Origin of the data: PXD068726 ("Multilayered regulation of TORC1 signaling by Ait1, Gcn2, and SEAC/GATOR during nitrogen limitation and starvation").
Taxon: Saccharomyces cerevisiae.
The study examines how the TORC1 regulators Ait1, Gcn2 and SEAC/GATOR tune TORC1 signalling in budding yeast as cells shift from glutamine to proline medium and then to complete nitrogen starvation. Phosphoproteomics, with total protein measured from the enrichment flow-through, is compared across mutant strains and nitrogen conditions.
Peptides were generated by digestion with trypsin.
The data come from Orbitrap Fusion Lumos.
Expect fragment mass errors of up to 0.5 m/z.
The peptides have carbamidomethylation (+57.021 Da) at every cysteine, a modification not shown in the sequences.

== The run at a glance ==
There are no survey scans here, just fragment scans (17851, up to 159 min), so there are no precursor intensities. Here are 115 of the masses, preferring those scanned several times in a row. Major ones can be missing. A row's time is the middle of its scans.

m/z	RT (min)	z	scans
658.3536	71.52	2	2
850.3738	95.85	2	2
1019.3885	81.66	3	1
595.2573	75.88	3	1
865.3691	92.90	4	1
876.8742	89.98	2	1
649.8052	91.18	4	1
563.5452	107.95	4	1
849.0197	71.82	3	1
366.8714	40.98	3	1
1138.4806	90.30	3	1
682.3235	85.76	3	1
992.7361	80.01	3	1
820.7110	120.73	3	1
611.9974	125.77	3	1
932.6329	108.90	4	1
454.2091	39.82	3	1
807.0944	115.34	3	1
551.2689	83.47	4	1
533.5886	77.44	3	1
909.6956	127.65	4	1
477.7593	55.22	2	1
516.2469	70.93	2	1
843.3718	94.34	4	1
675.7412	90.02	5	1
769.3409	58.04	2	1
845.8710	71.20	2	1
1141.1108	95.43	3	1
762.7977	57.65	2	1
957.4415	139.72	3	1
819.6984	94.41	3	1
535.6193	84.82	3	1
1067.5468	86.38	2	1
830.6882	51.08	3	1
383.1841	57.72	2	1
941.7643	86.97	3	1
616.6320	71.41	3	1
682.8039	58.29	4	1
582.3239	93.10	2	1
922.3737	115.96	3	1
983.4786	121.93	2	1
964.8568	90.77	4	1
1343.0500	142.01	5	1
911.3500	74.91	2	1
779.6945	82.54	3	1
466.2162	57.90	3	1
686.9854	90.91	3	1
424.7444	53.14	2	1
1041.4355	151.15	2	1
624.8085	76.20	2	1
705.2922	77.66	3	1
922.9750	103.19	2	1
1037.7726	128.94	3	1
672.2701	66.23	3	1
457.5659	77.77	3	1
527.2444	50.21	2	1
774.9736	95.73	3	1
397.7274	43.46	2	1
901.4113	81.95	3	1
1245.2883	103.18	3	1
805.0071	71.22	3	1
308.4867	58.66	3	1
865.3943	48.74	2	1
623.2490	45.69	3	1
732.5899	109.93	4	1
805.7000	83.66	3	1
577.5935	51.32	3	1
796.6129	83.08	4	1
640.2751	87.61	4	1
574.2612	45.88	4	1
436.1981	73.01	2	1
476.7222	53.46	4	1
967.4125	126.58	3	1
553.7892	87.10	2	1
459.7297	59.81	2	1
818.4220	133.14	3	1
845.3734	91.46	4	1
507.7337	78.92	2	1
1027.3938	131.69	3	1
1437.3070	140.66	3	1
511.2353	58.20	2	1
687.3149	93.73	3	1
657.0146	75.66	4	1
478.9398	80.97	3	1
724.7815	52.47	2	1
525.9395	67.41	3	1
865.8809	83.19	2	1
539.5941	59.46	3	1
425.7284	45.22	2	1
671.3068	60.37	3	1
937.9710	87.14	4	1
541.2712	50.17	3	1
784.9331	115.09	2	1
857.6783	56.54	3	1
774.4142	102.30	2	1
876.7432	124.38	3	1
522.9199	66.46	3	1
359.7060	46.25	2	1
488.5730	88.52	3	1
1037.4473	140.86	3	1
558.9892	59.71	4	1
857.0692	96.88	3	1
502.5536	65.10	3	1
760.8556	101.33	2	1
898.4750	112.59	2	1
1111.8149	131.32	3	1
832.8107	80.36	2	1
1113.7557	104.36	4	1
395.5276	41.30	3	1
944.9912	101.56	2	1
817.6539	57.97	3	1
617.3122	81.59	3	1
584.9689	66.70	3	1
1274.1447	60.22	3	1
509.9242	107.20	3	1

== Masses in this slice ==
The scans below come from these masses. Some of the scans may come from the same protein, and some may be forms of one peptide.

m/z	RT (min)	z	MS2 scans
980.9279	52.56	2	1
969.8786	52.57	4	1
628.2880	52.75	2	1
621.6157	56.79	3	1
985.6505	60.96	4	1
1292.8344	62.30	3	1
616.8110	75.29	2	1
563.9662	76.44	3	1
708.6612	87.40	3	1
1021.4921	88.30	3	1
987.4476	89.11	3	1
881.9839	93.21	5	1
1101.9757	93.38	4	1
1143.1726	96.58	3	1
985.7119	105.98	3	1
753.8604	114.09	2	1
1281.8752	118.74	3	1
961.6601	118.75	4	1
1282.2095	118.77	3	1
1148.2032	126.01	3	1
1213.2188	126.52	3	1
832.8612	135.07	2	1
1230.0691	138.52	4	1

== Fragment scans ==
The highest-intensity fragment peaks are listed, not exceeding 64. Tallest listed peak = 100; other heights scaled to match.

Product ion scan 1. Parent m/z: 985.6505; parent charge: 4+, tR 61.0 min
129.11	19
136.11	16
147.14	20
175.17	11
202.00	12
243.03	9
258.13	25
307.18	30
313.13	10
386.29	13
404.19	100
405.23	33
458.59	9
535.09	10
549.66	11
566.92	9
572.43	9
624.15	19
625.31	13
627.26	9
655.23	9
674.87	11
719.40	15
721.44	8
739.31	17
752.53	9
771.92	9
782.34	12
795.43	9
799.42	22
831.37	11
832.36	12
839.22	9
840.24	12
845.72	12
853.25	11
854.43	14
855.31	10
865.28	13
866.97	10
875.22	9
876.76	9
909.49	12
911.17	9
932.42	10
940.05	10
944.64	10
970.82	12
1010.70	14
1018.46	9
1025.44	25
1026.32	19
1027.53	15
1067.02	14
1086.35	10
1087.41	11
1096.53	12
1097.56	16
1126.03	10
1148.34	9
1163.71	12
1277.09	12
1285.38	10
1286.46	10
Best candidate: NRDAVTEGKSLEGDLT[Phospho]PEEEEEY[Phospho]FIECDDDM[Oxidation]K (very low) or NRDAVTEGKS[Phospho]LEGDLTPEEEEEY[Phospho]FIECDDDM[Oxidation]K (very low) or NRDAVT[Phospho]EGKSLEGDLTPEEEEEY[Phospho]FIECDDDM[Oxidation]K (very low)
Positional isomers that this scan does not fully resolve.
Source protein: Importin beta SMX1 (SXM1, Q04175), if the peptide is right
Marked peaks (top candidate):
mz,ion
147.14,y1
799.42,y6
1087.41,y16 2+
136.11,b2 2+
386.29,b3
932.42,b17 2+
1126.03,b20 2+
129.11,y1-H2O
782.34,y6-NH3

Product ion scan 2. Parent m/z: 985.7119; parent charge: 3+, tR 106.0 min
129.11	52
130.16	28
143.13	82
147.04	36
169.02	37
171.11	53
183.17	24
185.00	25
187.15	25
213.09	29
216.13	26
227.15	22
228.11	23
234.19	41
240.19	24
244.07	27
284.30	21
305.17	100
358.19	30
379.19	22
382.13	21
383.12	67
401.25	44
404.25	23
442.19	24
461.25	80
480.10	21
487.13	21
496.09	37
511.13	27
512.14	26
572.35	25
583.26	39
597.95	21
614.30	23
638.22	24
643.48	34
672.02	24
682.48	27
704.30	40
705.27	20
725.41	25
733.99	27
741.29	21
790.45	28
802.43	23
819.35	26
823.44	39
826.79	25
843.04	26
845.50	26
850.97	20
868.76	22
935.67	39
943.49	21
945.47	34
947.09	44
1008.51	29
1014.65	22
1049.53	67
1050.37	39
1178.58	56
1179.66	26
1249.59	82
Best candidate: GLETIDNGAES[Phospho]S[Phospho]ENEAEDDDNEGVASK (low) or GLET[Phospho]IDNGAES[Phospho]SENEAEDDDNEGVASK (very low) or GLET[Phospho]IDNGAESS[Phospho]ENEAEDDDNEGVASK (very low)
Positional isomers that this scan does not fully resolve.
Source protein: DNA-directed RNA polymerase III subunit RPC4 (RPC53, P25441)
Marked peaks (top candidate):
mz,ion
147.04,y1
234.19,y2
305.17,y3
404.25,y4
461.25,y5
704.30,y7
819.35,y8
1049.53,y10
1178.58,y11
1249.59,y12
171.11,b2
401.25,b4
129.11,y1-H2O
216.13,y2-H2O
572.35,y6-H2O
725.41,b7-H2O
143.13,a2
802.43,y15-H2O 2+ or y8-NH3
705.27,y7 iso1
1050.37,y10 iso1
1179.66,y11 iso1

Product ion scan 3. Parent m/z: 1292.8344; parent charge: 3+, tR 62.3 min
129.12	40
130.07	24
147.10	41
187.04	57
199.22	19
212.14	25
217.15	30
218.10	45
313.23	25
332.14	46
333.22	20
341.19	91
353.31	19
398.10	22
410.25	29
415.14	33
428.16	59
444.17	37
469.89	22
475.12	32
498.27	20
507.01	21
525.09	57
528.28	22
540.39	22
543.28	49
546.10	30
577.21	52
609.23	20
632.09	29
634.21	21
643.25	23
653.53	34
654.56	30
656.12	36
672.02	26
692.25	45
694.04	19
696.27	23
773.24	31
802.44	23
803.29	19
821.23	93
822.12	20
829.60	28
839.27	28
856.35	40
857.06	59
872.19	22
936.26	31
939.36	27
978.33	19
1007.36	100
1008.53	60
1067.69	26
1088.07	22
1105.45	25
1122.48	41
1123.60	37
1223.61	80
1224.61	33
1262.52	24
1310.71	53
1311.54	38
Best candidate: GNGESDETTTDNNNSGNSNSNSNQQSTDADEDDEDAK (fairly high)
Source protein: 26S proteasome regulatory subunit 7 homolog (RPT1, P33299)
Marked peaks:
mz,ion
147.10,y1
218.10,y2
577.21,y5
692.25,y6
821.23,y7
936.26,y8
1007.36,y9
1122.48,y10
1223.61,y11
129.12,y1-H2O
1105.45,y10-NH3
1262.52,y24-H2O 2+
212.14,b3-NH3
428.16,b5-NH3
773.24,b8-NH3
822.12,y7 iso1
1008.53,y9 iso1
1224.61,y11 iso1

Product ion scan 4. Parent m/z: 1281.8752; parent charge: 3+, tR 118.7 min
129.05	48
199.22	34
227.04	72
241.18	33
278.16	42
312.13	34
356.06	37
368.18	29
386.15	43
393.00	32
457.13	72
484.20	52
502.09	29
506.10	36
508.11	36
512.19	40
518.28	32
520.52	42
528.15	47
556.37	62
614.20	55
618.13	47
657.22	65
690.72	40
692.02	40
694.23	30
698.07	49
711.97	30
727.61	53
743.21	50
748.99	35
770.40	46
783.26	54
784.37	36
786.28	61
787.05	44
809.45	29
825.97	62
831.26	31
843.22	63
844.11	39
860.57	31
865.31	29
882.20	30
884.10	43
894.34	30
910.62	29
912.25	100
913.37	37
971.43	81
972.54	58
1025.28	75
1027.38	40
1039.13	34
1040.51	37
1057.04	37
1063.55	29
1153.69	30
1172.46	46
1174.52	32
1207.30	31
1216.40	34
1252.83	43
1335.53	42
Best candidate: NRDAVTEGKS[Phospho]LEGDLTPEEEEEYFIECDDDMK (fairly high) or NRDAVTEGKSLEGDLT[Phospho]PEEEEEYFIECDDDMK (very low)
Positional isomers that this scan does not fully resolve.
Source protein: Importin beta SMX1 (SXM1, Q04175)
Marked peaks (top candidate):
mz,ion
278.16,y2
393.00,y3
508.11,y4
783.26,y6
912.25,y7
1025.28,y8
1172.46,y9
1335.53,y10
386.15,b3
457.13,b4
657.22,b6
786.28,b7
971.43,b9
690.72,b12 2+
884.10,b16 2+
129.05,y1-H2O
368.18,b3-H2O
784.37,y6 iso1
913.37,y7 iso1
972.54,b9 iso1

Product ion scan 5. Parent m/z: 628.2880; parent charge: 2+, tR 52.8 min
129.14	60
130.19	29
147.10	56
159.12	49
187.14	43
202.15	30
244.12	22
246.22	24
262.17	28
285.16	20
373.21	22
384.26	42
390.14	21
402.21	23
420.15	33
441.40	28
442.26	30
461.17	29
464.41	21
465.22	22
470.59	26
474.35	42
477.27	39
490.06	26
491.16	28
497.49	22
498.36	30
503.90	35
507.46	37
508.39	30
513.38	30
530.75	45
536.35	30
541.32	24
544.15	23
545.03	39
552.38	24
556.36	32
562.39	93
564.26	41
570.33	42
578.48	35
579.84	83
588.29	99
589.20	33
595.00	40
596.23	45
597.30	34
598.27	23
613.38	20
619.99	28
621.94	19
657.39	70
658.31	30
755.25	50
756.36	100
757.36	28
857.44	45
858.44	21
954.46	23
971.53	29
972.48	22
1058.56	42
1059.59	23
Best candidate: VSNTVS[Phospho]PTQDK (fairly high)
Source protein: NAD-dependent histone deacetylase SIR2 (SIR2, P06700)
Marked peaks:
mz,ion
147.10,y1
262.17,y2
390.14,y3
491.16,y4
588.29,y5
755.25,y6
187.14,b2
402.21,b4
129.14,y1-H2O
244.12,y2-H2O
373.21,y3-NH3
657.39,y6-H3PO4
756.36,y7-H3PO4
857.44,y8-H3PO4
971.53,y9-H3PO4
1058.56,y10-H3PO4
384.26,b4-H2O
570.33,b6-H3PO4
159.12,a2
589.20,y5 iso1
658.31,y6-H3PO4 iso1
757.36,y7-H3PO4 iso1
858.44,y8-H3PO4 iso1
972.48,y9-H3PO4 iso1
1059.59,y10-H3PO4 iso1

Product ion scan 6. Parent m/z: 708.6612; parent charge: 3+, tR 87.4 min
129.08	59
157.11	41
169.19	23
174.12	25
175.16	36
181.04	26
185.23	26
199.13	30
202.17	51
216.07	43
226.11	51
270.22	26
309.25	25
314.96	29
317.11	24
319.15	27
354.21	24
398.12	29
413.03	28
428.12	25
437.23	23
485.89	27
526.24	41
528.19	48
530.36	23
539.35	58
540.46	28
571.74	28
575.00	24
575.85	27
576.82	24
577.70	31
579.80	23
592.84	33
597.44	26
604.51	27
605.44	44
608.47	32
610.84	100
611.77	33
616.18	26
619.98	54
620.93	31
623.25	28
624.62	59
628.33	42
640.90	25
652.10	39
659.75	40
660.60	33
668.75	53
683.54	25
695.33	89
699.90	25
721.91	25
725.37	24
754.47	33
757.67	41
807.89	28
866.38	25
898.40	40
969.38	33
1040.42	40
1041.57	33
Best candidate: NSLT[Phospho]PQYSIAAGNVNSHDR (medium) or NSLTPQYS[Phospho]IAAGNVNSHDR (very low)
Positional isomers that this scan does not fully resolve.
Source protein: ATF/CREB activator 2 (CST6, P40535)
Marked peaks (top candidate):
mz,ion
175.16,y1
628.33,y5
898.40,y8
969.38,y9
1040.42,y10
577.70,y11 2+
202.17,b2
157.11,y1-H2O
398.12,b4-H3PO4
623.25,b6-H3PO4
866.38,b7-H2O
174.12,a2
314.96,y5 2+ or b3
1041.57,y10 iso1

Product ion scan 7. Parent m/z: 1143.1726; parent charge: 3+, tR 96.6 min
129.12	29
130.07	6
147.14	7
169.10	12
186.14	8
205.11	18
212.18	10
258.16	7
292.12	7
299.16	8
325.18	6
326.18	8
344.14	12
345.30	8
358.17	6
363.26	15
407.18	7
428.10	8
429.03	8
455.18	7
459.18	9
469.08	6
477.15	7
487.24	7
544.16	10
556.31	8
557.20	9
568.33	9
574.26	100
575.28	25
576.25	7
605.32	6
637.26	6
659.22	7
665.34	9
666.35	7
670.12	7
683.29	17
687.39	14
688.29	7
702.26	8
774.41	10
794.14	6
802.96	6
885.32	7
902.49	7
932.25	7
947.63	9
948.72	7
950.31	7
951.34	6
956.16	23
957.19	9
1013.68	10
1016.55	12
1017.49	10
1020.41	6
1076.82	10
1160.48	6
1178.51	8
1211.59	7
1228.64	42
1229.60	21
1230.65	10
Best candidate: FGSDT[Phospho]DDDDIDLKPVEGGKDPDNQSLPNSEK (medium) or FGS[Phospho]DTDDDDIDLKPVEGGKDPDNQSLPNSEK (very low)
Positional isomers that this scan does not fully resolve.
Source protein: ATF/CREB activator 2 (CST6, P40535)
Marked peaks (top candidate):
mz,ion
147.14,y1
363.26,y3
477.15,y4
574.26,y5
687.39,y6
344.14,y6 2+
774.41,y7
902.49,y8
1016.55,y9
1228.64,y11
956.16,y18 2+
1076.82,y20 2+
205.11,b2
292.12,b3
407.18,b4
129.12,y1-H2O
258.16,y2-H2O
459.18,y4-H2O
556.31,y5-H2O
1211.59,y11-NH3
1178.51,b11-H3PO4
947.63,y26 3+ or y18-NH3 2+
575.28,y5 iso1
688.29,y6 iso1
1229.60,y11 iso1

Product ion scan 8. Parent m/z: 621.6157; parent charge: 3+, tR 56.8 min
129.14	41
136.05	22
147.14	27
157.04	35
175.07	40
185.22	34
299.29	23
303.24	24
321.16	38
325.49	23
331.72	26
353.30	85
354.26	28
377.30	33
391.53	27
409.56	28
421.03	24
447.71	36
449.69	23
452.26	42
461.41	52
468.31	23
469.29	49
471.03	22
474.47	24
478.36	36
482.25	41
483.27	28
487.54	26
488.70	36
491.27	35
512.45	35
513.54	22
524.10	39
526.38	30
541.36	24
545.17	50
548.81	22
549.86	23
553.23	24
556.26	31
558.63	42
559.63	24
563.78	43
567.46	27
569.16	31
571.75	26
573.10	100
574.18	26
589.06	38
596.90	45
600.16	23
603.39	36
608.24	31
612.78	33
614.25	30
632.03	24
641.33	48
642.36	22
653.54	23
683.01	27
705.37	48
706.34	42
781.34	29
Best candidate: no peptide assigned

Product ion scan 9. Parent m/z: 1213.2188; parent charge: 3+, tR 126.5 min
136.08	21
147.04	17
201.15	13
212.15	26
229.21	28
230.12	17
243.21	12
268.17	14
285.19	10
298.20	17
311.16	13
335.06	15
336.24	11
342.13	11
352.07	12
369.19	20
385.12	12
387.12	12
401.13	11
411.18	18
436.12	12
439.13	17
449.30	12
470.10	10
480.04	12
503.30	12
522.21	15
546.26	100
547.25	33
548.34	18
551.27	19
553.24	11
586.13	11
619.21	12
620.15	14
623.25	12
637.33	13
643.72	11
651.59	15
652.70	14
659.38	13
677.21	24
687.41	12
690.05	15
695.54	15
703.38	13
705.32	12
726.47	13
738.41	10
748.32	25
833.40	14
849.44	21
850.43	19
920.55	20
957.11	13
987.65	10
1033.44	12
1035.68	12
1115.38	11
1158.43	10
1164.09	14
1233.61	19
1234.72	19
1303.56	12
Best candidate: NNSAYSIPNVQNNSLTTFS[Phospho]PSSPTDATAMPNSTK picked at isotope +1 (very low) or NNSAYSIPNVQNNSLTTFSPSS[Phospho]PTDATAMPNSTK picked at isotope +1 (very low) or NNSAYSIPNVQNNS[Phospho]LTTFSPSSPTDATAMPNSTK picked at isotope +1 (very low) or NNSAYSIPNVQNNSLTTFSPS[Phospho]SPTDATAMPNSTK picked at isotope +1 (very low)
Positional isomers that this scan does not fully resolve.
Source protein: Uncharacterized protein YMR124W (YMR124W, P39523), if the peptide is right
Marked peaks (top candidate):
mz,ion
147.04,y1
335.06,y3
449.30,y4
546.26,y5
677.21,y6
748.32,y7
849.44,y8
920.55,y9
1233.61,y12
229.21,b2
387.12,b4
637.33,b6
1115.38,b20 2+
659.38,y6-H2O
1303.56,y13-NH3
369.19,b4-H2O
619.21,b6-H2O
620.15,b6-NH3
201.15,a2
136.08,Y immonium
547.25,y5 iso1

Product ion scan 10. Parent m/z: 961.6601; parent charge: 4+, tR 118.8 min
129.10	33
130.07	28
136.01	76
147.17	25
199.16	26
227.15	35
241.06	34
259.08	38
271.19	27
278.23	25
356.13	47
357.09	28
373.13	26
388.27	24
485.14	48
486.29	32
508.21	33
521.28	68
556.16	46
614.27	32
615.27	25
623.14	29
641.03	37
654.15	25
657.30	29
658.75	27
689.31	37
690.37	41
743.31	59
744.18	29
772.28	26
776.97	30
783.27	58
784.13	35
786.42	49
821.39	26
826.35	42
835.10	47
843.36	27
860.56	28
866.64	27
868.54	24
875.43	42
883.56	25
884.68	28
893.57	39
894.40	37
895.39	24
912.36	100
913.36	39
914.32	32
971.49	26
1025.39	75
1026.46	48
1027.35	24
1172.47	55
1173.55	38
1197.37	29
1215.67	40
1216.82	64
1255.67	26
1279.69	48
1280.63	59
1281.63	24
The same neutral mass as scan 4, at another charge and at about the same time. Recurring here: scan 4's b7, b9, y2, y4, y6, y7, y8 and y9.
Best candidate: NRDAVTEGKS[Phospho]LEGDLTPEEEEEYFIECDDDMK (medium) or NRDAVTEGKSLEGDLT[Phospho]PEEEEEYFIECDDDMK (very low)
Positional isomers that this scan does not fully resolve.
Source protein: Importin beta SMX1 (SXM1, Q04175)
Marked peaks (top candidate):
mz,ion
147.17,y1
278.23,y2
508.21,y4
623.14,y5
783.27,y6
912.36,y7
1025.39,y8
1172.47,y9
271.19,b2
657.30,b6
786.42,b7
843.36,b8
971.49,b9
776.97,b14 2+
129.10,y1-H2O
826.35,b8-NH3
835.10,b16-H3PO4 2+
883.56,b17-H3PO4 2+
136.01,Y immonium
784.13,y6 iso1
913.36,y7 iso1
1026.46,y8 iso1
1173.55,y9 iso1

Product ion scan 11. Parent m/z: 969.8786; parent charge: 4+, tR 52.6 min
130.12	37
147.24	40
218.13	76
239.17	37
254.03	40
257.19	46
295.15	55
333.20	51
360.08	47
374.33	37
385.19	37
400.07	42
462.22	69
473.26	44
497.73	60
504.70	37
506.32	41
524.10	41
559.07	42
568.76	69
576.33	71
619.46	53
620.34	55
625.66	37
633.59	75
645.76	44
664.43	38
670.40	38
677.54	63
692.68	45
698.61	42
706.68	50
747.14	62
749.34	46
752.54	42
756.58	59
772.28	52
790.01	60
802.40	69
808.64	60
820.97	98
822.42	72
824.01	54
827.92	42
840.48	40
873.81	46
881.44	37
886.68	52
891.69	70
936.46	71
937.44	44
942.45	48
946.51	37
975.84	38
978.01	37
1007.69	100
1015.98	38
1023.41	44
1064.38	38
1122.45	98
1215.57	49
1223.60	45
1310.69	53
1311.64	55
The same neutral mass as scan 3, in a different charge state, but 10 min earlier. The peaks in common include scan 3's y1, y2, y8, y10 and y11.
Best candidate: GNGESDETTTDNNNSGNSNSNSNQQSTDADEDDEDAK (fairly high)
Source protein: 26S proteasome regulatory subunit 7 homolog (RPT1, P33299)
Marked peaks:
mz,ion
147.24,y1
218.13,y2
333.20,y3
462.22,y4
936.46,y8
1122.45,y10
1223.60,y11
1310.69,y12
937.44,y8 iso1

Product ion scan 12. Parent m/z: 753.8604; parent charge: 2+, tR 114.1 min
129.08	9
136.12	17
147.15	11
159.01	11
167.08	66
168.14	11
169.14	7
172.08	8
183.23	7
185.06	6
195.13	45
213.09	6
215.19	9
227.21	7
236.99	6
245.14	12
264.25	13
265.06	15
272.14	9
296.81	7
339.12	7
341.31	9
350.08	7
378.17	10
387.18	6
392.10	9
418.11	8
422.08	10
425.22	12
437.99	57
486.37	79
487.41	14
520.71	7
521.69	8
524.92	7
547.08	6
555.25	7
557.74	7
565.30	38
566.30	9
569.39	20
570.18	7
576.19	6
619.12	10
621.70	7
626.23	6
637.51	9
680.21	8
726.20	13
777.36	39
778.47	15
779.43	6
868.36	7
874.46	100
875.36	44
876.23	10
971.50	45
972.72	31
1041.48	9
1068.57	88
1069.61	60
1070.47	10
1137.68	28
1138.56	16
Best candidate: SAIPS[Phospho]PPPDFGVSR (high)
Source protein: Poly(A) RNA polymerase protein 1 (TRF5, P48561)
Marked peaks:
mz,ion
418.11,y4
565.30,y5
680.21,y6
777.36,y7
874.46,y8
437.99,y8 2+
971.50,y9
486.37,y9 2+
159.01,b2
272.14,b3
245.14,y2-NH3
520.71,y10-H3PO4 2+
1137.68,y11-H3PO4
569.39,y11-H3PO4 2+
341.31,a4
566.30,y5 iso1
778.47,y7 iso1
875.36,y8 iso1

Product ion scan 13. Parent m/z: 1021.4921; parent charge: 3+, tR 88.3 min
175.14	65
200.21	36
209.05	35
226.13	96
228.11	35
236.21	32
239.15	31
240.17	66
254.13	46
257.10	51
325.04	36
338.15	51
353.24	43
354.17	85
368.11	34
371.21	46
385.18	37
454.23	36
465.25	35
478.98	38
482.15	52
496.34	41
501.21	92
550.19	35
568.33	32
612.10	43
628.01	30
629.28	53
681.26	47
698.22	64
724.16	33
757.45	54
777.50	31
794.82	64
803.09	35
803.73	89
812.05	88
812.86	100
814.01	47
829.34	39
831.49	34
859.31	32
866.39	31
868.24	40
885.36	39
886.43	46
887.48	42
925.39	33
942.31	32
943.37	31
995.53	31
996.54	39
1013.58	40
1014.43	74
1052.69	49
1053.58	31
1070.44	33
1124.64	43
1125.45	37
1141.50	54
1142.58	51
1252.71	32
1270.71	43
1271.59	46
Best candidate: NGNDSNINIQPSSVPQQQQQQQQYYR (fairly high)
Source protein: Uncharacterized protein YMR124W (YMR124W, P39523)
Marked peaks:
mz,ion
175.14,y1
338.15,y2
501.21,y3
629.28,y4
757.45,y5
885.36,y6
1013.58,y7
1141.50,y8
829.34,b8
942.31,b9
1070.44,b10
628.01,b12 2+

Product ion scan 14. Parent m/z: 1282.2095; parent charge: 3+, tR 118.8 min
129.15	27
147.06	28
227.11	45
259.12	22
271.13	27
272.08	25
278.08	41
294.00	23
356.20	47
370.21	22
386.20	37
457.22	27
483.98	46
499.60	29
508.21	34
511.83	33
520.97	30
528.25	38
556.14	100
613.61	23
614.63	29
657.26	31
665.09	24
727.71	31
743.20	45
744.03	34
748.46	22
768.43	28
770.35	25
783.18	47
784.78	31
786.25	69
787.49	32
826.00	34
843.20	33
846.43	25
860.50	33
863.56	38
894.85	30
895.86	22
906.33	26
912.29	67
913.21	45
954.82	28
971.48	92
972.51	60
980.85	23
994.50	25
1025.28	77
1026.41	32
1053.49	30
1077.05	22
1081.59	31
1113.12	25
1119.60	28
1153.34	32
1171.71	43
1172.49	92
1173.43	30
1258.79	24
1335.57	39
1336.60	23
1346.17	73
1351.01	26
Best candidate: NRDAVTEGKS[Phospho]LEGDLTPEEEEEYFIECDDDMK picked at isotope +1 (low) or NRDAVTEGKSLEGDLT[Phospho]PEEEEEYFIECDDDMK picked at isotope +1 (very low)
Positional isomers that this scan does not fully resolve.
Source protein: Importin beta SMX1 (SXM1, Q04175)
Marked peaks (top candidate):
mz,ion
147.06,y1
278.08,y2
508.21,y4
783.18,y6
912.29,y7
1025.28,y8
1172.49,y9
1335.57,y10
271.13,b2
386.20,b3
457.22,b4
556.14,b5
657.26,b6
786.25,b7
843.20,b8
971.48,b9
665.09,b18 3+
1113.12,b28 3+
129.15,y1-H2O
520.97,b10-H3PO4 2+
727.71,b14-H3PO4 2+
1077.05,b20-H3PO4 2+
913.21,y7 iso1
972.51,b9 iso1
1026.41,y8 iso1
1173.43,y9 iso1

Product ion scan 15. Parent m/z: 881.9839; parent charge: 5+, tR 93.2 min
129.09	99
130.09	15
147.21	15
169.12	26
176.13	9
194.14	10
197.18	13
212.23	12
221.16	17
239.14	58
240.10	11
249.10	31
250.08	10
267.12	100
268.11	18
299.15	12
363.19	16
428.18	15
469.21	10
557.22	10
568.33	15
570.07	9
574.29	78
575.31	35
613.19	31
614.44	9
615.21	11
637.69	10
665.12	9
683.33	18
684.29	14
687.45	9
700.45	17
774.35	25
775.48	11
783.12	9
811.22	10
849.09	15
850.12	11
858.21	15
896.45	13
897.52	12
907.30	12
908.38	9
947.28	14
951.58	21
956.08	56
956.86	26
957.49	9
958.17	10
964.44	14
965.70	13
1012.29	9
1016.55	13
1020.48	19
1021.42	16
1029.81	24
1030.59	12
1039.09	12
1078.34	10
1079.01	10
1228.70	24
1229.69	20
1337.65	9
Best candidate: HEPYS[Phospho]QRFGS[Phospho]DTDDDDIDLKPVEGGKDPDNQSLPNSEK picked at isotope +1 (very low) or HEPY[Phospho]SQRFGS[Phospho]DTDDDDIDLKPVEGGKDPDNQSLPNSEK picked at isotope +1 (very low) or HEPY[Phospho]S[Phospho]QRFGSDTDDDDIDLKPVEGGKDPDNQSLPNSEK picked at isotope +1 (very low) or HEPYSQRFGS[Phospho]DT[Phospho]DDDDIDLKPVEGGKDPDNQSLPNSEK picked at isotope +1 (very low)
Positional isomers that this scan does not fully resolve.
Source protein: ATF/CREB activator 2 (CST6, P40535), if the peptide is right
Marked peaks (top candidate):
mz,ion
147.21,y1
363.19,y3
574.29,y5
687.45,y6
774.35,y7
1016.55,y9
1228.70,y11
1020.48,y19 2+
267.12,b2
129.09,y1-H2O
557.22,y5-NH3
249.10,b2-H2O
964.44,b16-H3PO4 2+
1078.34,b18-H3PO4 2+
239.14,a2
956.08,b15 2+ or y18 2+
575.31,y5 iso1
775.48,y7 iso1
1229.69,y11 iso1

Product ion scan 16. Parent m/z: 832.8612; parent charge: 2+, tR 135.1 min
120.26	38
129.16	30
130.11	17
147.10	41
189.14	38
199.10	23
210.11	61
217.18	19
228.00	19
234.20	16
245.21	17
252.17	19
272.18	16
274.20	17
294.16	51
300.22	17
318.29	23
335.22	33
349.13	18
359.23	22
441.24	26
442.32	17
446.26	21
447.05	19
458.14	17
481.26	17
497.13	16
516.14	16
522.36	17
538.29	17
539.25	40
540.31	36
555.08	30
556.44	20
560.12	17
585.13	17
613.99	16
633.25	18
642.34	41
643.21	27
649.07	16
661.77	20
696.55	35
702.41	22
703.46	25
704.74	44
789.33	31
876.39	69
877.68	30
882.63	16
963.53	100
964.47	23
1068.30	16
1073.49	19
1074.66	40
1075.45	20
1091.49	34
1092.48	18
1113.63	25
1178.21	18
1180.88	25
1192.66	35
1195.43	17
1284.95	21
Best candidate: ASS[Phospho]FTQSSFSNFFK (medium) or AS[Phospho]SFTQSSFSNFFK (very low)
Positional isomers that this scan does not fully resolve.
Source protein: Uncharacterized protein YMR124W (YMR124W, P39523)
Marked peaks (top candidate):
mz,ion
147.10,y1
294.16,y2
441.24,y3
555.08,y4
642.34,y5
876.39,y7
963.53,y8
1091.49,y9
1192.66,y10
129.16,y1-H2O
538.29,y4-NH3
1073.49,y9-H2O
704.74,y12-H3PO4 2+
228.00,b3-H3PO4
789.33,y6 or b7
120.26,F immonium
964.47,y8 iso1
1092.48,y9 iso1

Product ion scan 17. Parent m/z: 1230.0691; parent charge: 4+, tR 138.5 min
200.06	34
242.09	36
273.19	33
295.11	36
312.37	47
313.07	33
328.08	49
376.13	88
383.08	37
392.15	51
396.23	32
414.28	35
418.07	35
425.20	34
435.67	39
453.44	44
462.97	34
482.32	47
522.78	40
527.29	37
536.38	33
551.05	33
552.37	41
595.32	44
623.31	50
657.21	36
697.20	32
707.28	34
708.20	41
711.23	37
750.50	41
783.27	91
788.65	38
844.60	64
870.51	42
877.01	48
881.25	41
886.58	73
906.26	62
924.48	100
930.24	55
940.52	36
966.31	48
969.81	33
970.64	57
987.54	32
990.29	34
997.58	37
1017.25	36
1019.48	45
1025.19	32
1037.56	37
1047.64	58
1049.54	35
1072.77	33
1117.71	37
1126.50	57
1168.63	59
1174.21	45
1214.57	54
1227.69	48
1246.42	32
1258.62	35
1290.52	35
Best candidate: no peptide assigned

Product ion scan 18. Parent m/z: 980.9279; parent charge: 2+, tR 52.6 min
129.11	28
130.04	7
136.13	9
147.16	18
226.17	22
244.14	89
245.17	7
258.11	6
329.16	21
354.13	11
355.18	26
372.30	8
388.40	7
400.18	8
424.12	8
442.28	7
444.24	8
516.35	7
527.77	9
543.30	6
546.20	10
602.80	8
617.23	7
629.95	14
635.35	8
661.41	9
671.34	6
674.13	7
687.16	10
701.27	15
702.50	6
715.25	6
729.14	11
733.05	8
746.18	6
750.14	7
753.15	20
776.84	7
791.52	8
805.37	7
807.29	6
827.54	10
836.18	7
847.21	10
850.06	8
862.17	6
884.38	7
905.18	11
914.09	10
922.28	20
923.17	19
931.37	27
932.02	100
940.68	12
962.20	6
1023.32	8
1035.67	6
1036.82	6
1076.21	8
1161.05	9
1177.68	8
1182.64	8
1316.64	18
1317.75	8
Best candidate: RGDITSAGS[Phospho]TSGEDSSQPK picked at isotope +1 (medium) or RGDITSAGSTS[Phospho]GEDSSQPK picked at isotope +1 (very low) or RGDITSAGST[Phospho]SGEDSSQPK picked at isotope +1 (very low)
Positional isomers that this scan does not fully resolve.
Source protein: Uncharacterized protein YMR124W (YMR124W, P39523)
Marked peaks (top candidate):
mz,ion
147.16,y1
244.14,y2
372.30,y3
546.20,y5
661.41,y6
847.21,y8
329.16,b3
543.30,b5
701.27,b7
226.17,y2-H2O
354.13,y3-H2O
355.18,y3-NH3
807.29,y16-H2O 2+
424.12,b4-H2O
1316.64,b14-H3PO4
129.11,a1 or y1-H2O
931.37,prec-H3PO4 2+
1317.75,b14-H3PO4 iso1

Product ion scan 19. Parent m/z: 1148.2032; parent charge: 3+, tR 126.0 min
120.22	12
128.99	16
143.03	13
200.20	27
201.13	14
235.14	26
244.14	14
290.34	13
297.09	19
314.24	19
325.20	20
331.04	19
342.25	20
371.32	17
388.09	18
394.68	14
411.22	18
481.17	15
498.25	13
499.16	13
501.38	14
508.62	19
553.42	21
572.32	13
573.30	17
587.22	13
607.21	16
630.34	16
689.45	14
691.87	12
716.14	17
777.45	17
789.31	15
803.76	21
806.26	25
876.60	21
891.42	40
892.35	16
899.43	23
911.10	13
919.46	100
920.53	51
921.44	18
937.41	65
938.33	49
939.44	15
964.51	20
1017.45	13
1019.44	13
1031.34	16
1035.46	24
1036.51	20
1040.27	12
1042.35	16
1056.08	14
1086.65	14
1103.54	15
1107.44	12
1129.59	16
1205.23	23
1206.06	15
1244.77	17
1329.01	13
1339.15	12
Best candidate: RSFISNTLPLNIDSASESDNFVPHMDGS[Phospho]PSK (medium) or RSFISNTLPLNIDSASESDNFVPHMDGSPS[Phospho]K (very low)
Positional isomers that this scan does not fully resolve.
Source protein: Uncharacterized protein YMR124W (YMR124W, P39523)
Marked peaks (top candidate):
mz,ion
331.04,y3
498.25,y4
1035.46,y9
244.14,b2
806.26,b7
919.46,b8
1129.59,b10
314.24,y3-NH3
481.17,y4-NH3
572.32,y6-H3PO4
1017.45,y9-H2O
573.30,b5-H2O
789.31,b7-NH3
891.42,a8
128.99,a1 or y1-H2O
937.41,y9-H3PO4 or y18-H3PO4 2+
120.22,F immonium
920.53,b8 iso1

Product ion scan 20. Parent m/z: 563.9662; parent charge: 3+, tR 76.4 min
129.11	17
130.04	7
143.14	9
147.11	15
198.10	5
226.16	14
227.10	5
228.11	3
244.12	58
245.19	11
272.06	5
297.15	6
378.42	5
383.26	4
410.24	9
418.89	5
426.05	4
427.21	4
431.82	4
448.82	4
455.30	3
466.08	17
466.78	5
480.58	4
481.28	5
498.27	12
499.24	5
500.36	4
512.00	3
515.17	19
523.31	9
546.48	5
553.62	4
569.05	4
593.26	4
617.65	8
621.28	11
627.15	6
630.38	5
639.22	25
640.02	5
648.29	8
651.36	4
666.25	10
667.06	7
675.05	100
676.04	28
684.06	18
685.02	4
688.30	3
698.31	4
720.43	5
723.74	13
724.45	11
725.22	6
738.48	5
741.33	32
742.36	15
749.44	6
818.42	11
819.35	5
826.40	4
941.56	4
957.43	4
Best candidate: RAS[Phospho]LLQSIPERDPK (high)
Source protein: Uncharacterized protein YMR124W (YMR124W, P39523)
Marked peaks:
mz,ion
147.11,y1
244.12,y2
515.17,y4
741.33,y6
941.56,y8
648.29,y11 2+
198.10,b3 2+
621.28,b5
749.44,b6
666.25,b11 2+
226.16,y2-H2O
498.27,y4-NH3
297.15,b3-H3PO4
410.24,b4-H3PO4
523.31,b5-H3PO4
651.36,b6-H3PO4
738.48,b7-H3PO4
818.42,b7-H2O
617.65,b11-H3PO4 2+
675.05,b12-H3PO4 2+
593.26,a5
129.11,a1 or y1-H2O
723.74,b12 2+ or b13-H3PO4 2+
499.24,y4-NH3 iso1
742.36,y6 iso1

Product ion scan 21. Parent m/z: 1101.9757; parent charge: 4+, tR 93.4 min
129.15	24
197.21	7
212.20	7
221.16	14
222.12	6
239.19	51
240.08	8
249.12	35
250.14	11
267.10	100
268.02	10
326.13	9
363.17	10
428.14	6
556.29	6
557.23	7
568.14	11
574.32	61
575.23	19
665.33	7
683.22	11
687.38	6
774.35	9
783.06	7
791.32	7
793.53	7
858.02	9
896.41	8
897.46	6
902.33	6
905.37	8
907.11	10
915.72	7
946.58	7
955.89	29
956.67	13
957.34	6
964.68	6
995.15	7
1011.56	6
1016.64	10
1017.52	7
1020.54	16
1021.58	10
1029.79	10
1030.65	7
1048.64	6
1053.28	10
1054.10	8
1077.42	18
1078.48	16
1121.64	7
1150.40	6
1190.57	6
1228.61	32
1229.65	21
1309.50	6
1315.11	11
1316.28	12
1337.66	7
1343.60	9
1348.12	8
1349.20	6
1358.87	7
Best candidate: HEPYS[Phospho]QRFGS[Phospho]DTDDDDIDLKPVEGGKDPDNQSLPNSEK (very low) or HEPYSQRFGS[Phospho]DT[Phospho]DDDDIDLKPVEGGKDPDNQSLPNSEK (very low) or HEPYS[Phospho]QRFGSDT[Phospho]DDDDIDLKPVEGGKDPDNQSLPNSEK (very low) or HEPY[Phospho]SQRFGS[Phospho]DTDDDDIDLKPVEGGKDPDNQSLPNSEK (very low)
Positional isomers that this scan does not fully resolve.
Source protein: ATF/CREB activator 2 (CST6, P40535)
Marked peaks (top candidate):
mz,ion
363.17,y3
574.32,y5
687.38,y6
774.35,y7
1016.64,y9
1228.61,y11
1343.60,y12
793.53,y15 2+
858.02,y16 2+
1190.57,y22 2+
267.10,b2
129.15,y1-H2O
556.29,y5-H2O
249.12,b2-H2O
907.11,b15-H3PO4 2+
239.19,a2
955.89,b15 2+ or y18 2+
1077.42,prec-H3PO4 4+
575.23,y5 iso1
1017.52,y9 iso1
1229.65,y11 iso1

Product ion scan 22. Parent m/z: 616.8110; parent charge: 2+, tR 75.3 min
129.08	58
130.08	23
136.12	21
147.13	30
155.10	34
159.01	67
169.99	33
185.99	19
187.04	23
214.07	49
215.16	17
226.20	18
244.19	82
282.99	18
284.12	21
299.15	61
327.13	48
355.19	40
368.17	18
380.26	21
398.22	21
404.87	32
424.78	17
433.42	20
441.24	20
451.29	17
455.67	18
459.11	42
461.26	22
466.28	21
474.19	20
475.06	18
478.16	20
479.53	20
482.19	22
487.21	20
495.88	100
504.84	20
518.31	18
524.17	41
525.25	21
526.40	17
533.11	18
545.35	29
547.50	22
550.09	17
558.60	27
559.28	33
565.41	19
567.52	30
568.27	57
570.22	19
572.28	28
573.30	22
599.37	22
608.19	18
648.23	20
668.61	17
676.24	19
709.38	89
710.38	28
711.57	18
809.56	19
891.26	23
Best candidate: SGS[Phospho]IVHINTPK (medium) or S[Phospho]GSIVHINTPK (very low)
Positional isomers that this scan does not fully resolve.
Source protein: L-threo-3-hydroxyaspartate ammonia-lyase (SRY1, P36007)
Marked peaks (top candidate):
mz,ion
147.13,y1
244.19,y2
459.11,y4
572.28,y5
709.38,y6
355.19,y6 2+
404.87,y7 2+
461.26,y8 2+
524.17,b5
129.08,y1-H2O
441.24,y4-H2O
495.88,y9-H3PO4 2+
214.07,b3-H3PO4
327.13,b4-H3PO4
284.12,a3
568.27,prec-H3PO4 2+
710.38,y6 iso1

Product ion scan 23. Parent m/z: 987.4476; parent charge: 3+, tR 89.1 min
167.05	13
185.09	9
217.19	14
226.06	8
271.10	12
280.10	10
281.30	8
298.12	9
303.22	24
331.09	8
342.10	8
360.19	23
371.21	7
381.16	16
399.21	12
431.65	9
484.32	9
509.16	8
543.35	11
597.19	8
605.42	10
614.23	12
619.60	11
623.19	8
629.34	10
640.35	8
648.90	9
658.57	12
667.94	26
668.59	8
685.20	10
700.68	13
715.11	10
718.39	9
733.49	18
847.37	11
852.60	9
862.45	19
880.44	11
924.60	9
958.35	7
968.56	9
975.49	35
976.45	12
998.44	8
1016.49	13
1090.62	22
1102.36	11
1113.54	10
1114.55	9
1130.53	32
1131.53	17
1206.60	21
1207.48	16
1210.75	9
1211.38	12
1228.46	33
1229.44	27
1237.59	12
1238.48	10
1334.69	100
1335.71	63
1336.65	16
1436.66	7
Best candidate: NRANSS[Phospho]TSSENPSLTPFDIESNNDRK (low) or NRANS[Phospho]STSSENPSLTPFDIESNNDRK (very low) or NRANSSTS[Phospho]SENPSLTPFDIESNNDRK (very low) or NRANSST[Phospho]SSENPSLTPFDIESNNDRK (very low)
Positional isomers that this scan does not fully resolve.
Source protein: Heat shock transcription factor (HSF1, P10961)
Marked peaks (top candidate):
mz,ion
303.22,y2
733.49,y6
862.45,y7
975.49,y8
1090.62,y9
1237.59,y10
619.60,y10 2+
1334.69,y11
667.94,y11 2+
718.39,y12 2+
271.10,b2
342.10,b3
543.35,b5
1228.46,b11
629.34,y5-NH3
958.35,y8-NH3
880.44,b8-H2O
1016.49,b10-H3PO4
509.16,b10-H3PO4 2+
1130.53,b11-H3PO4
1211.38,b11-NH3
976.45,y8 iso1
1131.53,b11-H3PO4 iso1
1229.44,b11 iso1
1238.48,y10 iso1
1335.71,y11 iso1

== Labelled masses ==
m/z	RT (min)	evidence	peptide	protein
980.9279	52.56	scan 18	RGDITSAGS[Phospho]TSGEDSSQPK picked at isotope +1 (site uncertain)	YMR124W
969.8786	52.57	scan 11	GNGESDETTTDNNNSGNSNSNSNQQSTDADEDDEDAK	RPT1
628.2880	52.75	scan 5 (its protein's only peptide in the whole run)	VSNTVS[Phospho]PTQDK	SIR2 (rests on one peptide)
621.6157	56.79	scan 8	not assigned	-
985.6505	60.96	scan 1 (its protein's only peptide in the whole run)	NRDAVTEGKSLEGDLT[Phospho]PEEEEEY[Phospho]FIECDDDM[Oxidation]K (only a guess)	SXM1, if the peptide is right (rests on one peptide)
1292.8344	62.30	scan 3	GNGESDETTTDNNNSGNSNSNSNQQSTDADEDDEDAK	RPT1
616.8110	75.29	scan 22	SGS[Phospho]IVHINTPK (site uncertain)	SRY1
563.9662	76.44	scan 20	RAS[Phospho]LLQSIPERDPK	YMR124W
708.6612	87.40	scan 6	NSLT[Phospho]PQYSIAAGNVNSHDR (site uncertain)	CST6
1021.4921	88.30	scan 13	NGNDSNINIQPSSVPQQQQQQQQYYR	YMR124W
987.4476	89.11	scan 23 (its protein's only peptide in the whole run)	NRANSS[Phospho]TSSENPSLTPFDIESNNDRK (site uncertain)	HSF1 (rests on one peptide)
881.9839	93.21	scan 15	HEPYS[Phospho]QRFGS[Phospho]DTDDDDIDLKPVEGGKDPDNQSLPNSEK picked at isotope +1 (only a guess)	CST6, if the peptide is right
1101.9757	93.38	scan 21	HEPYS[Phospho]QRFGS[Phospho]DTDDDDIDLKPVEGGKDPDNQSLPNSEK (site uncertain)	CST6
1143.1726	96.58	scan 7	FGSDT[Phospho]DDDDIDLKPVEGGKDPDNQSLPNSEK (site uncertain)	CST6
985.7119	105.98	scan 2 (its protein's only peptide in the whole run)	GLETIDNGAES[Phospho]S[Phospho]ENEAEDDDNEGVASK (site uncertain)	RPC53 (rests on one peptide)
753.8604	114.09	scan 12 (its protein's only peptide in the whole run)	SAIPS[Phospho]PPPDFGVSR	TRF5 (rests on one peptide)
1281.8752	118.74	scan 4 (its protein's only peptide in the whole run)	NRDAVTEGKS[Phospho]LEGDLTPEEEEEYFIECDDDMK (site uncertain)	SXM1 (rests on one peptide)
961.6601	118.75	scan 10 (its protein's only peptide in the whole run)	NRDAVTEGKS[Phospho]LEGDLTPEEEEEYFIECDDDMK (site uncertain)	SXM1 (rests on one peptide)
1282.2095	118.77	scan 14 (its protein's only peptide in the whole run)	NRDAVTEGKS[Phospho]LEGDLTPEEEEEYFIECDDDMK picked at isotope +1 (site uncertain)	SXM1 (rests on one peptide)
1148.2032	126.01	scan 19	RSFISNTLPLNIDSASESDNFVPHMDGS[Phospho]PSK (site uncertain)	YMR124W
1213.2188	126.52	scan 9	NNSAYSIPNVQNNSLTTFS[Phospho]PSSPTDATAMPNSTK picked at isotope +1 (only a guess)	YMR124W, if the peptide is right
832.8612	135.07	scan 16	ASS[Phospho]FTQSSFSNFFK (site uncertain)	YMR124W
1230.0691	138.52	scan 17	not assigned	-

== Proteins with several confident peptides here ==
- Scans 6, 7 and 21: 3 peptides of ATF/CREB activator 2 (CST6, P40535). These scans cover residues 89-107 and 548-585 of its 587 residues. Scan 15 may belong here too.
- Scans 13, 16, 18, 19 and 20: 5 peptides of Uncharacterized protein YMR124W (YMR124W, P39523). These scans cover residues 44-69, 137-150, 647-660, 720-750 and 787-805 of its 943 residues. Scan 9 may belong here too.